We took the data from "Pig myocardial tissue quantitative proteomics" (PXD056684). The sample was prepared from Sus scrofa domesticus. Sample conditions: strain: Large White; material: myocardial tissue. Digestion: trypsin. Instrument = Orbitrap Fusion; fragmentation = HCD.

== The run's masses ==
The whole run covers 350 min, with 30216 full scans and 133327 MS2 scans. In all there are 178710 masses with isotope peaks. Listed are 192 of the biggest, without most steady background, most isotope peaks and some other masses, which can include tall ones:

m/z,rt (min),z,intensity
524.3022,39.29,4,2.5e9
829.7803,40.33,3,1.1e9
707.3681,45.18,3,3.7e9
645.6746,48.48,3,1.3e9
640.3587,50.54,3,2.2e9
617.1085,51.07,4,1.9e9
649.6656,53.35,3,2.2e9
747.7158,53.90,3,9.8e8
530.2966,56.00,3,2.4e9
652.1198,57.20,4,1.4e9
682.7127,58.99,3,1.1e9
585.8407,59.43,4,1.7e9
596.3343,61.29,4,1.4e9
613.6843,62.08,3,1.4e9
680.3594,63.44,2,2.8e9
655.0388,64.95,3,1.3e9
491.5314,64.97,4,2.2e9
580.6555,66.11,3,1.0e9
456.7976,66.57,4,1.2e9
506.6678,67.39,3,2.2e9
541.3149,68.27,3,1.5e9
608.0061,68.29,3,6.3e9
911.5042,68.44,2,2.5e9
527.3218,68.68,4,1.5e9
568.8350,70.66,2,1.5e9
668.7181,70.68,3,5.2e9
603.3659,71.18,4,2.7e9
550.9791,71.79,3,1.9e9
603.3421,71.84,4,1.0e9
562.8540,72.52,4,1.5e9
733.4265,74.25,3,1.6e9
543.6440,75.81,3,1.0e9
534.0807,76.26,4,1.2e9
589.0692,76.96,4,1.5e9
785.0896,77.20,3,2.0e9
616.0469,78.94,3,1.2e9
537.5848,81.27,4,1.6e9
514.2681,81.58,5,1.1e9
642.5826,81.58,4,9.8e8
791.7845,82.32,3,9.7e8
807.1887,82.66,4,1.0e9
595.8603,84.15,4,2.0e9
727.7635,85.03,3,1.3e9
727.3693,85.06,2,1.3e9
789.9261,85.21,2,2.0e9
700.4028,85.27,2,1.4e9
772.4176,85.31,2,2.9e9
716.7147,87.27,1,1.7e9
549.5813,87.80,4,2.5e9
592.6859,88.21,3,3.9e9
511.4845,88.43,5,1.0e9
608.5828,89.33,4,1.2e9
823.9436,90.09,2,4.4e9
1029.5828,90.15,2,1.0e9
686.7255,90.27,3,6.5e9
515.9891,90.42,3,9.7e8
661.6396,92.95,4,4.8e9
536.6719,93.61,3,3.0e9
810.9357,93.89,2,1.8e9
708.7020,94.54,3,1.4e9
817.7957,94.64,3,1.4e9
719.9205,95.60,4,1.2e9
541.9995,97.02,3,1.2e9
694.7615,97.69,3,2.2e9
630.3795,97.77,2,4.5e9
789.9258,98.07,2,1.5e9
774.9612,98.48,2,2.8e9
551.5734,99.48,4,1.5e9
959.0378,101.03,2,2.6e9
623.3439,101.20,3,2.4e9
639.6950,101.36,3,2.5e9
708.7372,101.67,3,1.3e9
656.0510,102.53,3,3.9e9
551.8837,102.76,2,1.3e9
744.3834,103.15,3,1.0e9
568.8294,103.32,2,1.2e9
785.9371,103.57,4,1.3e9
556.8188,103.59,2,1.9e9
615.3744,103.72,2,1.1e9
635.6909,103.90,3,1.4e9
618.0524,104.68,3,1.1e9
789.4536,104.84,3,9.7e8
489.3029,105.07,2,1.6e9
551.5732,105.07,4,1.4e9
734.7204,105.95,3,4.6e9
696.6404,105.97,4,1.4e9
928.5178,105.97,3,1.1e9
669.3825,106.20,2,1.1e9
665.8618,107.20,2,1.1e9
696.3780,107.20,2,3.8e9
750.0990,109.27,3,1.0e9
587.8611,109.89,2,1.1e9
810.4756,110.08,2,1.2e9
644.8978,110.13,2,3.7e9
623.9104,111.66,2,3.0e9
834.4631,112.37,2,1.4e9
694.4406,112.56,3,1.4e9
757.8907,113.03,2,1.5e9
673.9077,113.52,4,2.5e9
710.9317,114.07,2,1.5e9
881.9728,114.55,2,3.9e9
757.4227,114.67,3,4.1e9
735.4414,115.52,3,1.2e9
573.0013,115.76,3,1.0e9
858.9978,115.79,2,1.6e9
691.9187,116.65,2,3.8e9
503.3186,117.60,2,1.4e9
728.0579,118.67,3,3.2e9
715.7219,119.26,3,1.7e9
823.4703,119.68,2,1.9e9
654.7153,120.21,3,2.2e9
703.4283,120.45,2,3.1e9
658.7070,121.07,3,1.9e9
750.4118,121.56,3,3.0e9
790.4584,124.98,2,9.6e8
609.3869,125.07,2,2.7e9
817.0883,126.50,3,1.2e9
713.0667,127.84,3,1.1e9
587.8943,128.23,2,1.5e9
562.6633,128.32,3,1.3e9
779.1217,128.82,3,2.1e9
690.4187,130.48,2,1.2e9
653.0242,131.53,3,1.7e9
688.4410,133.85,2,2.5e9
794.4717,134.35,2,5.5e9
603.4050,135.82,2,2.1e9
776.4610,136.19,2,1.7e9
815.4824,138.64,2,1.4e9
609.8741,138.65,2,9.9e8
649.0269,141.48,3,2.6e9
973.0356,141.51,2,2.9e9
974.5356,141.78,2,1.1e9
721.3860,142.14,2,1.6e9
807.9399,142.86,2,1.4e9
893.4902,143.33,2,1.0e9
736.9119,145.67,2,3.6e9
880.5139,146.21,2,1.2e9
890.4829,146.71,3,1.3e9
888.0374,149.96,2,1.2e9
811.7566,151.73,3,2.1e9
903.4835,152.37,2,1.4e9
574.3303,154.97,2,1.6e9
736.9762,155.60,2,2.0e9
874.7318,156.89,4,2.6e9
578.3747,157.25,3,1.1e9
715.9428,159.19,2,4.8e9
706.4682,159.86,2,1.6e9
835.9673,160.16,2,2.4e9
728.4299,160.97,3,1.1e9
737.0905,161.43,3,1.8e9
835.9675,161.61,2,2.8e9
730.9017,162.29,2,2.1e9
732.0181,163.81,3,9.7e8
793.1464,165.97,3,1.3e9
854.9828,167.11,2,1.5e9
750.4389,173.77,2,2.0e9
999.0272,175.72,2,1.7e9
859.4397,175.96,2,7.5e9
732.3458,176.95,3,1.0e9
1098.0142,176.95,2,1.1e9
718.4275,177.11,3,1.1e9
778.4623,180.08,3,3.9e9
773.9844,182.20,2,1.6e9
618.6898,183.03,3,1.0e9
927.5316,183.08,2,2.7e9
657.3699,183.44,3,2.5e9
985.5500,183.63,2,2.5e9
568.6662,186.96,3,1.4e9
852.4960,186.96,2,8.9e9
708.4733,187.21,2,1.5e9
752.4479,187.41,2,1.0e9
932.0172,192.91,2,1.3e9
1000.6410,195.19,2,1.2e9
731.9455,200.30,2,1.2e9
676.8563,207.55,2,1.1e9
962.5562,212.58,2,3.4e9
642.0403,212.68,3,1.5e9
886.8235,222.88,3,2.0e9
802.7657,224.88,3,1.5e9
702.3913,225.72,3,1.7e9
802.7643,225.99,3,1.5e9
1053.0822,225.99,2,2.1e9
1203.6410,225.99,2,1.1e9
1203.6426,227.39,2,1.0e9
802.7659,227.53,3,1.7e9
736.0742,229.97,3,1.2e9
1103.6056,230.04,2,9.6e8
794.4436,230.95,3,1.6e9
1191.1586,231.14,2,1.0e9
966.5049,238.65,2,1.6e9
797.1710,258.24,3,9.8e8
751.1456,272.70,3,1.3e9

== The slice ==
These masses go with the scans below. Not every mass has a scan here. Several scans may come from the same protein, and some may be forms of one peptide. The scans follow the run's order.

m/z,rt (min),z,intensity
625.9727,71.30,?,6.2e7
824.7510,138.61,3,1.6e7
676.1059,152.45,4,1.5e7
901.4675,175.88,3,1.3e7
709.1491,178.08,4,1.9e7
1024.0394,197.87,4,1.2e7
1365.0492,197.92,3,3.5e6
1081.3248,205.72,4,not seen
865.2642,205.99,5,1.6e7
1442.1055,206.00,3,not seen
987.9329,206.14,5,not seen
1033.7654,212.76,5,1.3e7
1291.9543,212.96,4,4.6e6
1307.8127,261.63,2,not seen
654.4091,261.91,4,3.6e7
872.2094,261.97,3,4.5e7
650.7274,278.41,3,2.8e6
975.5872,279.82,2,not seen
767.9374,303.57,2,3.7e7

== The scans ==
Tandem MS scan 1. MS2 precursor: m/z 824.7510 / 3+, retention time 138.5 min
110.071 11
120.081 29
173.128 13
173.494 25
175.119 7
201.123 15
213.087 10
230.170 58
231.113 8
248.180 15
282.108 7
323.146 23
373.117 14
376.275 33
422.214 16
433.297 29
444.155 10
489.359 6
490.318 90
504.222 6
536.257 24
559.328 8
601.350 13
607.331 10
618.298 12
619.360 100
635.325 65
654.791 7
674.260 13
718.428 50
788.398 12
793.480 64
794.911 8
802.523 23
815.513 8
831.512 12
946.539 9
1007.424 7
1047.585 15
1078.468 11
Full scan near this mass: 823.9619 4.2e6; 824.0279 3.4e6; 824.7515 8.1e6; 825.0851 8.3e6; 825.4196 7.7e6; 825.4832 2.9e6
Top candidate: ANHVNVPDC[+57.0215]AFTVTDLVEGGK[+229.1629]
How sure: near certain, 99%
Explained peaks:
ion	m/z
immonium H	110.071
immonium F	120.081
TV-CO internal	173.128
TV internal	201.123
PD internal	213.087
intact tag	230.170
b3	323.146
PDC[+57.0215] internal	373.117
y1	376.275
b4	422.214
y2	433.297
PDC[+57.0215]A internal	444.155
y3	490.318
b9++	504.222
b5	536.257
y4-H2O	601.350
a6	607.331
b6-NH3	618.298
y4	619.360
b6	635.325
b12-H2O++	654.791
y5	718.428
y6	831.512
y7	946.539
y8	1047.585
b10	1078.468

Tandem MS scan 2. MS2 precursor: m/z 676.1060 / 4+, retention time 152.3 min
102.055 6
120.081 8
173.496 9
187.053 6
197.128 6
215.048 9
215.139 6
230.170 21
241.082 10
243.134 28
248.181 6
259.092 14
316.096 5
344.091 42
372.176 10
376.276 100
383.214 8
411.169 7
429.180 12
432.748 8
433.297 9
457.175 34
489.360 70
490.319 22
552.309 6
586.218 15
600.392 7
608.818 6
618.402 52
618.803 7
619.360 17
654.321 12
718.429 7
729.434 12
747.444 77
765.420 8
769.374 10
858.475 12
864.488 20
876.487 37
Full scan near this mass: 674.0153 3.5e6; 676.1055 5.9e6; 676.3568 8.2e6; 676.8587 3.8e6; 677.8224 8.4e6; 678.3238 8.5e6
Relative to scan 1, this peptide measures about 229.16 Da heavier. Recurring here: scan 1's y1, y2, y3, y4 and y5. Shifted by that mass, divided by the ion's charge: scan 1's b3 to 552.309, b5 to 765.420, b6 to 864.488, b9++ to 618.803.
Top candidate: [+229.1629]-ANHVNVPDC[+57.0215]AFTVTDLVEGGK[+229.1629]
How sure: near certain, 99%
Explained peaks:
ion	m/z
immonium E	102.055
immonium F	120.081
intact tag	230.170
y1	376.276
b5++	383.214
b6++	432.748
y2	433.297
y3	490.319
b3	552.309
b9++	618.803
y4	619.360
b10++	654.321
y5	718.429
b5	765.420
b12-H2O++	769.374
b6	864.488

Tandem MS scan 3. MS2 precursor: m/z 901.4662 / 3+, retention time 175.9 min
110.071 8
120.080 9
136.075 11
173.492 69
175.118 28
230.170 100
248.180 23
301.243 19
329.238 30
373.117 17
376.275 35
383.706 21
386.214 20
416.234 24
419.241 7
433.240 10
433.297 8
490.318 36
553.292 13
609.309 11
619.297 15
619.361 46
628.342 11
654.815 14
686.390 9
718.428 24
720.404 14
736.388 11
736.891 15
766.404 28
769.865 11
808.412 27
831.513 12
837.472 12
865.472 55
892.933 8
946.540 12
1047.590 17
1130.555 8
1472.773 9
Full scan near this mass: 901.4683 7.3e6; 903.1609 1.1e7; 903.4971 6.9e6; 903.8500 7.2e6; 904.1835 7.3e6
Relative to scan 2, this peptide measures about 0.98 Da heavier. Shared peaks include that scan's y1, y2, y3, y4 and y5. Shifted by that mass, divided by the ion's charge: scan 2's b3 to 553.292, b5 to 766.404, b5++ to 383.706, b6 to 865.472, b6++ to 433.240.
Top candidate: [+229.1629]-AN[+0.9840]HVNVPDC[+57.0215]AFTVTDLVEGGK[+229.1629]
How sure: near certain, 98%
Explained peaks:
ion	m/z
immonium H	110.071
immonium F	120.080
intact tag	230.170
PDC[+57.0215] internal	373.117
y1	376.275
b5++	383.706
b2	416.234
b6++	433.240
y2	433.297
y3	490.318
b3	553.292
b9++	619.297
y4	619.361
b10++	654.815
y5	718.428
b5	766.404
b12-H2O++	769.865
y6	831.513
a6	837.472
b6	865.472
y7	946.540
y8	1047.590

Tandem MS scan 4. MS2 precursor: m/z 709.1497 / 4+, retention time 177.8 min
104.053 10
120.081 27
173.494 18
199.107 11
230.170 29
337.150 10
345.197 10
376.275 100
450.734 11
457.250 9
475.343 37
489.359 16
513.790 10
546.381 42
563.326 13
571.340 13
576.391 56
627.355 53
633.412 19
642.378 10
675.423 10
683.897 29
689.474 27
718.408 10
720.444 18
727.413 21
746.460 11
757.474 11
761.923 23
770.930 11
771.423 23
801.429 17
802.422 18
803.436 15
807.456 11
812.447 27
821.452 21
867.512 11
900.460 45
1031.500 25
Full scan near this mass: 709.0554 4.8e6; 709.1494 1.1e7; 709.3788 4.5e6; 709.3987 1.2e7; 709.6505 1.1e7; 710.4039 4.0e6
Top candidate: [+229.1629]-DIRPSDIVQISSTPTSSMLTVK[+229.1629]
How sure: near certain, 99%
Explained peaks:
ion	m/z
immonium M	104.053
TP internal	199.107
intact tag	230.170
b1	345.197
y1	376.275
b6++	457.250
y2	475.343
b7++	513.790
b8++	563.326
y3	576.391
b9++	627.355
b10++	683.897
y4	689.474
b11-H2O++	718.408
b11++	727.413
b12-H2O++	761.923
b12++	770.930
b13-H2O++	812.447
b13++	821.452
Another precursor seems to contribute: [+229.1629]-NVQAEEMVEFSSGLK[+229.1629] [z=3] - y2 489.359, y3 546.381, b3 571.340, y4 633.412, b4 642.378, y5 720.444, b5 771.423, y6 867.512, b6 900.460, b7 1031.500

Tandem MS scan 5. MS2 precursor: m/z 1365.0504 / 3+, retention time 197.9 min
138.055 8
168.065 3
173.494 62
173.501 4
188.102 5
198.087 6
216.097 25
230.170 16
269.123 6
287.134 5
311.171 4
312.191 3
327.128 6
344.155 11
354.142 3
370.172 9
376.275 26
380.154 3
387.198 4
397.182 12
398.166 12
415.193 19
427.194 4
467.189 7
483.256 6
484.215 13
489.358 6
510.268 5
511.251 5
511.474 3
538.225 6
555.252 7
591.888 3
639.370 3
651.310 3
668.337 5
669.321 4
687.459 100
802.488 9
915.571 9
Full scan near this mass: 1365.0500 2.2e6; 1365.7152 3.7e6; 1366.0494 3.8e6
Top candidate: NTAGAISAPSESTETIIC[+57.0215]K[+229.1629]DEYEAPTIVLDPTIK[+229.1629]
How sure: very likely, 90%
Explained peaks:
ion	m/z
a2	188.102
b2-H2O	198.087
b2	216.097
intact tag	230.170
b3-H2O	269.123
b3	287.134
PTI internal	312.191
b4-NH3	327.128
b4	344.155
y1	376.275
a5	387.198
b5-H2O	397.182
b5-NH3	398.166
b5	415.193
y2	489.358
b6-H2O	510.268
b6-NH3	511.251
PTIVLD internal	639.370
b8-H2O	668.337
b8-NH3	669.321
y4	687.459
y5	802.488
y6	915.571

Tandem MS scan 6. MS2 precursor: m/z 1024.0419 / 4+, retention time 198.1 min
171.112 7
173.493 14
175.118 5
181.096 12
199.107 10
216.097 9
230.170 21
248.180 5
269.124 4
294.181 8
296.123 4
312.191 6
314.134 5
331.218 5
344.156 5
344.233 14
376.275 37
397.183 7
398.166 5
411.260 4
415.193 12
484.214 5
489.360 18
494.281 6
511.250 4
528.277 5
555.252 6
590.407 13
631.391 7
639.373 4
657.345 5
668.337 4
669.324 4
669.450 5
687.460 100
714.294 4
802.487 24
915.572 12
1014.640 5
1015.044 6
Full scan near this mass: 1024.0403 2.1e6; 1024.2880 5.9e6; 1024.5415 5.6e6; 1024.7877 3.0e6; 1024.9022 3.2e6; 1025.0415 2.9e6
The same neutral mass as scan 5, at another charge and at about the same time. Shared peaks include that scan's b2, b4, b5, y1, y2, y4, y5 and y6.
Top candidate: NTAGAISAPSESTETIIC[+57.0215]K[+229.1629]DEYEAPTIVLDPTIK[+229.1629]
How sure: very likely, 90%
Explained peaks:
ion	m/z
PT-CO internal	171.112
PT-H2O internal	181.096
PT internal	199.107
b2	216.097
intact tag	230.170
b3-H2O	269.124
PTI-H2O internal	294.181
PSE-H2O internal	296.123
PTI internal	312.191
PSE internal	314.134
b4	344.156
y4++	344.233
y1	376.275
b5-H2O	397.183
b5-NH3	398.166
PTIV internal	411.260
b5	415.193
y2	489.360
b6-NH3	511.250
b6	528.277
y3	590.407
PTIVLD internal	639.373
b8-H2O	668.337
b8-NH3	669.324
y4-H2O	669.450
y4	687.460
y5	802.487
y6	915.572
y7	1014.640

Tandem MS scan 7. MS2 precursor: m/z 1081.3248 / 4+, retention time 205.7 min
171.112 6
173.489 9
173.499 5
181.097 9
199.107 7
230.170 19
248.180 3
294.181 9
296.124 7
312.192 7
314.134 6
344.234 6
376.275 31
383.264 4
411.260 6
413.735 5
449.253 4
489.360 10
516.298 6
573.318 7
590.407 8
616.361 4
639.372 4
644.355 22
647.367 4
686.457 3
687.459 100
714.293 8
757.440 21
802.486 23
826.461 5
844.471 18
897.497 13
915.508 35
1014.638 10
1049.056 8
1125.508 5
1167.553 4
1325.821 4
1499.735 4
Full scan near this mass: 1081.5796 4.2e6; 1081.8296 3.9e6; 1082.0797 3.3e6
Compared with scan 6, the neutral mass is about 229.13 Da heavier. Recurring here: that scan's y1, y2, y3, y4, y4++, y5 and y7.
Top candidate: [+229.1629]-NTAGAISAPSESTETIIC[+57.0215]K[+229.1629]DEYEAPTIVLDPTIK[+229.1629]
How sure: very likely, 90%
Explained peaks:
ion	m/z
PT-CO internal	171.112
PT-H2O internal	181.097
PT internal	199.107
intact tag	230.170
PTI-H2O internal	294.181
PSE-H2O internal	296.124
PTI internal	312.192
PSE internal	314.134
y4++	344.234
y1	376.275
PTIV internal	411.260
y2	489.360
b3	516.298
b4	573.318
y3	590.407
a5	616.361
PTIVLD internal	639.372
b5	644.355
y4	687.459
b6	757.440
y5	802.486
b7-H2O	826.461
b7	844.471
b8-H2O	897.497
b8	915.508
y7	1014.638
y10	1325.821

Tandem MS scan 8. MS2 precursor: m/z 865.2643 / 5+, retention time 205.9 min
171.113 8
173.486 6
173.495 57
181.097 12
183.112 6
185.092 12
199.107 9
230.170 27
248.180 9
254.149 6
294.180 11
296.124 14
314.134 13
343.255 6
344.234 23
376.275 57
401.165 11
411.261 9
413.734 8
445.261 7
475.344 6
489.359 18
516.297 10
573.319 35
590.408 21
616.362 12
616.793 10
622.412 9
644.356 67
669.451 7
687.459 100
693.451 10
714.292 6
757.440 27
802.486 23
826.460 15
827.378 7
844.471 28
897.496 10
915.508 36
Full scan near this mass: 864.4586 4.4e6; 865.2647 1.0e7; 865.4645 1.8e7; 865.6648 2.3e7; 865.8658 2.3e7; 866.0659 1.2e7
The same neutral mass as scan 7, in a different charge state and at about the same time. Recurring here: scan 7's b7, b8, y1, y2, y3, y4, y4++ and y5.
Top candidate: [+229.1629]-NTAGAISAPSESTETIIC[+57.0215]K[+229.1629]DEYEAPTIVLDPTIK[+229.1629]
How sure: very likely, 90%
Explained peaks:
ion	m/z
PT-CO internal	171.113
PT-H2O internal	181.097
PS internal	185.092
PT internal	199.107
intact tag	230.170
PSE-H2O internal	296.124
PSE internal	314.134
y4++	344.234
y1	376.275
PSES internal	401.165
PTIV internal	411.261
b2	445.261
y2	489.359
b3	516.297
b4	573.319
y3	590.408
a5	616.362
b5	644.356
y4-H2O	669.451
y4	687.459
b6	757.440
y5	802.486
b7-H2O	826.460
b7	844.471
b8-H2O	897.496
b8	915.508

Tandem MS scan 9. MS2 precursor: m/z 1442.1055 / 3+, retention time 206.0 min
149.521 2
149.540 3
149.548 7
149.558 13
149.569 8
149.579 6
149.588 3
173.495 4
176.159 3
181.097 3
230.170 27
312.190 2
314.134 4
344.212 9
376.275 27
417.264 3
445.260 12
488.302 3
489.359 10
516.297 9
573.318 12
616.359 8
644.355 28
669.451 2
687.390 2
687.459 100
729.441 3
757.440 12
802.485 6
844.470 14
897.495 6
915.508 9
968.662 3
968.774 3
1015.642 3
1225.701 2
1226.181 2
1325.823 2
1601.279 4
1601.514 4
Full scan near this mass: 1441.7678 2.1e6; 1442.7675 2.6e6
Top candidate: [+229.1629]-NTAGAISAPSESTETIIC[+57.0215]K[+229.1629]DEYEAPTIVLDPTIK[+229.1629] at M+2
How sure: very likely, 90%
Explained peaks:
ion	m/z
intact tag	230.170
PTI internal	312.190
PSE internal	314.134
b1	344.212
y1	376.275
a2	417.264
b2	445.260
a3	488.302
y2	489.359
b3	516.297
b4	573.318
a5	616.359
b5	644.355
y4-H2O	669.451
y4	687.459
a6	729.441
b6	757.440
y5	802.485
b7	844.470
b8-H2O	897.495
b8	915.508
y10	1325.823

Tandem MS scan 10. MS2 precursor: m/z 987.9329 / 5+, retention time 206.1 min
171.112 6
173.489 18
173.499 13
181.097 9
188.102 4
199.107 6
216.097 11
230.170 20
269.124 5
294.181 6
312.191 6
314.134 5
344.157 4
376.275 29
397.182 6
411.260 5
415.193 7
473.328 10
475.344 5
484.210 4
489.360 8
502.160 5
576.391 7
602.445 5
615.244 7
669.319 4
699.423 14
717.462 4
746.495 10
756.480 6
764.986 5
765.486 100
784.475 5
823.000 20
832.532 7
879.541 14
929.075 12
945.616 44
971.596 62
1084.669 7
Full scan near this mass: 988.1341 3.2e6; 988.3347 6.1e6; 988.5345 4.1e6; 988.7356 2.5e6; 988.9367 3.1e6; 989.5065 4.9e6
Relative to scan 6, this peptide measures about 842.49 Da heavier. The peaks in common include scan 6's b2, b4, b5 and y1. Shifted by that mass, divided by the ion's charge: scan 6's y4++ to 765.486 (y10++ here).
Top candidate: NTAGAISAPSESTETIIC[+57.0215]K[+229.1629]DEYEAPTIVLDPTIK[+229.1629]DGLTVK[+229.1629]
How sure: very likely, 90%
Explained peaks:
ion	m/z
GL internal	171.112
PT-H2O internal	181.097
a2	188.102
PT internal	199.107
b2	216.097
intact tag	230.170
b3-H2O	269.124
PTI-H2O internal	294.181
PTI internal	312.191
PSE internal	314.134
b4	344.157
y1	376.275
b5-H2O	397.182
PTIV internal	411.260
b5	415.193
y2	475.344
y3	576.391
b8-NH3	669.319
y5	746.495
y10-H2O++	756.480
y10++	765.486
PTIK[+229.1629]D internal	784.475
y11++	823.000
y12++	879.541
y13++	929.075
y16++	1084.669

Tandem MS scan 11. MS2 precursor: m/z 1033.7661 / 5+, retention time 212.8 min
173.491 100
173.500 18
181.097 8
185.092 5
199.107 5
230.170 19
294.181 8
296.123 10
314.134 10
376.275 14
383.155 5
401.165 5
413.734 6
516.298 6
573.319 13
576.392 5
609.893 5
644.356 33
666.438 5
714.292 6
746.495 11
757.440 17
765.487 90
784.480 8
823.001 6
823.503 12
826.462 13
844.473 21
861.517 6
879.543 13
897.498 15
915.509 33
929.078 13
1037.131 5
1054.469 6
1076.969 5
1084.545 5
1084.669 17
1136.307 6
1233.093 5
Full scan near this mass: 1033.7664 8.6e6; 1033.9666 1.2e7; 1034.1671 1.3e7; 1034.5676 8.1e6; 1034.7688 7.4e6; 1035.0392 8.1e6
Compared with scan 10, this peptide measures about 229.17 Da heavier. Recurring here: that scan's y1, y3, y5, y10++, y11++, y12++, y13++ and y16++. Moved by the same mass: scan 10's b4 to 573.319, b5 to 644.356.
Top candidate: [+229.1629]-NTAGAISAPSESTETIIC[+57.0215]K[+229.1629]DEYEAPTIVLDPTIK[+229.1629]DGLTVK[+229.1629]
How sure: very likely, 90%
Explained peaks:
ion	m/z
PT-H2O internal	181.097
PS internal	185.092
PT internal	199.107
intact tag	230.170
PSE-H2O internal	296.123
PSE internal	314.134
y1	376.275
PSES internal	401.165
b3	516.298
b4	573.319
y3	576.392
y7++	609.893
b5	644.356
y8++	666.438
y5	746.495
b6	757.440
y10++	765.487
PTIK[+229.1629]D internal	784.480
y11++	823.001
b7-H2O	826.462
b7	844.473
y6	861.517
y12++	879.543
b8-H2O	897.498
b8	915.509
y13++	929.078
y16++	1084.669

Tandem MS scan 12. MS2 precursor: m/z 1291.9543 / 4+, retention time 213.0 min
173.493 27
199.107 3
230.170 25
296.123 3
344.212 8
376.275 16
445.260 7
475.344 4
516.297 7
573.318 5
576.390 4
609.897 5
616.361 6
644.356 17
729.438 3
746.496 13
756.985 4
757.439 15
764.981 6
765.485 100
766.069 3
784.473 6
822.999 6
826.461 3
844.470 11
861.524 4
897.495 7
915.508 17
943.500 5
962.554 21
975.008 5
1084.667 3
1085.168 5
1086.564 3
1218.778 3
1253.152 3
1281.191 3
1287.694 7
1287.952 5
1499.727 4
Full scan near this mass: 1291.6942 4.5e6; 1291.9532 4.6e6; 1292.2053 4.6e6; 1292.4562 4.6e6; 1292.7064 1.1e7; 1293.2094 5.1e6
Same neutral mass as scan 11, at another charge and at about the same time. Shared peaks include that scan's y1, y3, y5, y6, y7++, y10++, y11++ and y16++.
Top candidate: [+229.1629]-NTAGAISAPSESTETIIC[+57.0215]K[+229.1629]DEYEAPTIVLDPTIK[+229.1629]DGLTVK[+229.1629]
How sure: very likely, 90%
Explained peaks:
ion	m/z
PT internal	199.107
intact tag	230.170
b1	344.212
y1	376.275
b2	445.260
y2	475.344
b3	516.297
b4	573.318
y3	576.390
y7++	609.897
a5	616.361
b5	644.356
y5	746.496
b6	757.439
y10++	765.485
PTIK[+229.1629]D internal	784.473
y11++	822.999
b7-H2O	826.461
b7	844.470
y6	861.524
b8-H2O	897.495
b8	915.508
y16++	1084.667
y16++ M+1	1085.168
y7	1218.778
b20++	1253.152
precursor-NH3++++	1287.694
precursor-NH3++++ M+1	1287.952

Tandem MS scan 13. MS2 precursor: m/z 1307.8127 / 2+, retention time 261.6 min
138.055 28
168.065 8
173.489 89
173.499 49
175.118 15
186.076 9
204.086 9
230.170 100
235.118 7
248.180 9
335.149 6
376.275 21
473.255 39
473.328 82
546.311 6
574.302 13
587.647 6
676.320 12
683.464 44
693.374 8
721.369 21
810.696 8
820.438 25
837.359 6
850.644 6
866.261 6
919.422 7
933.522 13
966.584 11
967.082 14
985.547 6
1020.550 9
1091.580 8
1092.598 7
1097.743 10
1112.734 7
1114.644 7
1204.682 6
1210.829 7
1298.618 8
Top candidate: [+229.1629]-AGDTFVLSAISILGK[+229.1629]PLPK[+229.1629]
How sure: near certain, 99%
Explained peaks:
ion	m/z
intact tag	230.170
y1	376.275
b3	473.255
y2	473.328
a4	546.311
b4	574.302
y4	683.464
a5	693.374
b5	721.369
b6	820.438
b7	933.522
b15++	966.584
b15++ M+1	967.082
b8	1020.550
y6	1097.743
b10	1204.682
y7	1210.829

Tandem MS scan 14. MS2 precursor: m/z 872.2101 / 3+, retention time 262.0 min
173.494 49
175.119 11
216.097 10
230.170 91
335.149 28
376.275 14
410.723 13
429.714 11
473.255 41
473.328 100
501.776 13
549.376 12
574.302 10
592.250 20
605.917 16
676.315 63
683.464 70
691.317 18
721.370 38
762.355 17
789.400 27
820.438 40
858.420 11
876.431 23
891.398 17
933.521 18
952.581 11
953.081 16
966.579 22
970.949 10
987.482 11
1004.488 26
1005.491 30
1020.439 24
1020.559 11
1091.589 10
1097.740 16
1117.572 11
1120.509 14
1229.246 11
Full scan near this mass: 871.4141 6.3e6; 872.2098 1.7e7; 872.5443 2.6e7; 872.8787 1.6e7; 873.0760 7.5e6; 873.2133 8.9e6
The same neutral mass as scan 13, in a different charge state and at about the same time. Recurring here: scan 13's b6, b7, b8, b15++, y1, y2, y4 and y6.
Top candidate: [+229.1629]-AGDTFVLSAISILGK[+229.1629]PLPK[+229.1629]
How sure: near certain, 99%
Explained peaks:
ion	m/z
intact tag	230.170
y1	376.275
b3	473.255
y2	473.328
y6++	549.376
b4	574.302
y7++	605.917
y4	683.464
b5	721.370
b6	820.438
b7	933.521
b15++	966.579
b8	1020.559
b9	1091.589
y6	1097.740

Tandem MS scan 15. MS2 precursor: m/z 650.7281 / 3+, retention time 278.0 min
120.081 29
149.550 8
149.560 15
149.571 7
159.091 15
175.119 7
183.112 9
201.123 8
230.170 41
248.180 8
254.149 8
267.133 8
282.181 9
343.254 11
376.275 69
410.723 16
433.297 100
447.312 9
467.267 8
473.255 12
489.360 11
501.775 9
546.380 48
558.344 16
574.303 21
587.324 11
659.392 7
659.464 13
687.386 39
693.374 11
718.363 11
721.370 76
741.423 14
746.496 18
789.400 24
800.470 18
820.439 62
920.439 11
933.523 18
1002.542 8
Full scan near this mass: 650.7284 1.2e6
Compared with scan 14, this peptide measures about 664.45 Da lighter. Recurring here: that scan's b3, b4, b5, b6, b7 and y1. Shifted by that mass: scan 14's y6 to 433.297 (y2 here).
Top candidate: [+229.1629]-AGDTFVLSAISILGK[+229.1629]
How sure: near certain, 99%
Explained peaks:
ion	m/z
immonium F	120.081
LS-H2O internal	183.112
LS internal	201.123
intact tag	230.170
y1	376.275
y2	433.297
b3	473.255
y3	546.380
b4	574.303
y4	659.464
a5	693.374
b5	721.370
y5	746.496
b6	820.439
b7	933.523
b8-H2O	1002.542

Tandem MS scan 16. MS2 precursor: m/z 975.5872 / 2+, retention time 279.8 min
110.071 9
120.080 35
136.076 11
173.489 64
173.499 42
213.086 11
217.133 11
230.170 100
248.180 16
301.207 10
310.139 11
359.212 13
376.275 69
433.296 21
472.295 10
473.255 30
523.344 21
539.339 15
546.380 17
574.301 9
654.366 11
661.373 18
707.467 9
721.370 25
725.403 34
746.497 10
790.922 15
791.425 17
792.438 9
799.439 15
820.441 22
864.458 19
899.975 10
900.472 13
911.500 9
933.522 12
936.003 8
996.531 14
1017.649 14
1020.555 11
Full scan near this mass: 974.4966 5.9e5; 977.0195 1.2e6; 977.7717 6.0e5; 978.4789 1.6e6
The same neutral mass as scan 15, at another charge, but 2 min later. Shared peaks include scan 15's b4, b5, b6, b7, y1, y2, y3 and y5.
Top candidate: [+229.1629]-AGDTFVLSAISILGK[+229.1629]
How sure: near certain, 99%
Explained peaks:
ion	m/z
immonium F	120.080
intact tag	230.170
b1	301.207
y1	376.275
y2	433.296
b3	473.255
y3	546.380
b4	574.301
b5	721.370
y5	746.497
a6	792.438
b6	820.441
b7	933.522
y8	1017.649
b8	1020.555

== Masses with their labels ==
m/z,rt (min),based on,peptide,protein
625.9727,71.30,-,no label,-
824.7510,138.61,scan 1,ANHVNVPDC[+57.0215]AFTVTDLVEGGK[+229.1629],Titin (A0A8D1CN76)
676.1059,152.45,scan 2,[+229.1629]-ANHVNVPDC[+57.0215]AFTVTDLVEGGK[+229.1629],Titin (A0A8D1CN76)
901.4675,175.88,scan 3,[+229.1629]-AN[+0.9840]HVNVPDC[+57.0215]AFTVTDLVEGGK[+229.1629],Titin (A0A8D1CN76)
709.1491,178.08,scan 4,[+229.1629]-DIRPSDIVQISSTPTSSMLTVK[+229.1629],Titin (A0A8D1CN76)
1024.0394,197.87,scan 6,NTAGAISAPSESTETIIC[+57.0215]K[+229.1629]DEYEAPTIVLDPTIK[+229.1629],Titin (A0A8D1CN76)
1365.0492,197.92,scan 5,NTAGAISAPSESTETIIC[+57.0215]K[+229.1629]DEYEAPTIVLDPTIK[+229.1629],Titin (A0A8D1CN76)
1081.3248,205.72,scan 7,[+229.1629]-NTAGAISAPSESTETIIC[+57.0215]K[+229.1629]DEYEAPTIVLDPTIK[+229.1629],Titin (A0A8D1CN76)
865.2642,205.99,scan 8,[+229.1629]-NTAGAISAPSESTETIIC[+57.0215]K[+229.1629]DEYEAPTIVLDPTIK[+229.1629],Titin (A0A8D1CN76)
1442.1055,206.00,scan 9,[+229.1629]-NTAGAISAPSESTETIIC[+57.0215]K[+229.1629]DEYEAPTIVLDPTIK[+229.1629] at M+2,Titin (A0A8D1CN76)
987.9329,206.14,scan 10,NTAGAISAPSESTETIIC[+57.0215]K[+229.1629]DEYEAPTIVLDPTIK[+229.1629]DGLTVK[+229.1629],Titin (A0A8D1CN76)
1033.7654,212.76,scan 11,[+229.1629]-NTAGAISAPSESTETIIC[+57.0215]K[+229.1629]DEYEAPTIVLDPTIK[+229.1629]DGLTVK[+229.1629],Titin (A0A8D1CN76)
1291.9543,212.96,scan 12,[+229.1629]-NTAGAISAPSESTETIIC[+57.0215]K[+229.1629]DEYEAPTIVLDPTIK[+229.1629]DGLTVK[+229.1629],Titin (A0A8D1CN76)
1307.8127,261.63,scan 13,[+229.1629]-AGDTFVLSAISILGK[+229.1629]PLPK[+229.1629],Titin (A0A8D1CN76)
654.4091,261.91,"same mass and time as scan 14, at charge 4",[+229.1629]-AGDTFVLSAISILGK[+229.1629]PLPK[+229.1629],Titin (A0A8D1CN76)
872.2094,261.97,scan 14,[+229.1629]-AGDTFVLSAISILGK[+229.1629]PLPK[+229.1629],Titin (A0A8D1CN76)
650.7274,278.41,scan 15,[+229.1629]-AGDTFVLSAISILGK[+229.1629],Titin (A0A8D1CN76)
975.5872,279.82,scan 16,[+229.1629]-AGDTFVLSAISILGK[+229.1629],Titin (A0A8D1CN76)
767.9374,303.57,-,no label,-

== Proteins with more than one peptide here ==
- Scans 1, 2, 3, 4, 5, 6, 7, 8, 9, 10, 11, 12, 13, 14, 15 and 16: 6 peptides of Titin (A0A8D1CN76). These scans cover residues 13920-13940, 13949-14007 and 14016-14037 of its 27023 residues.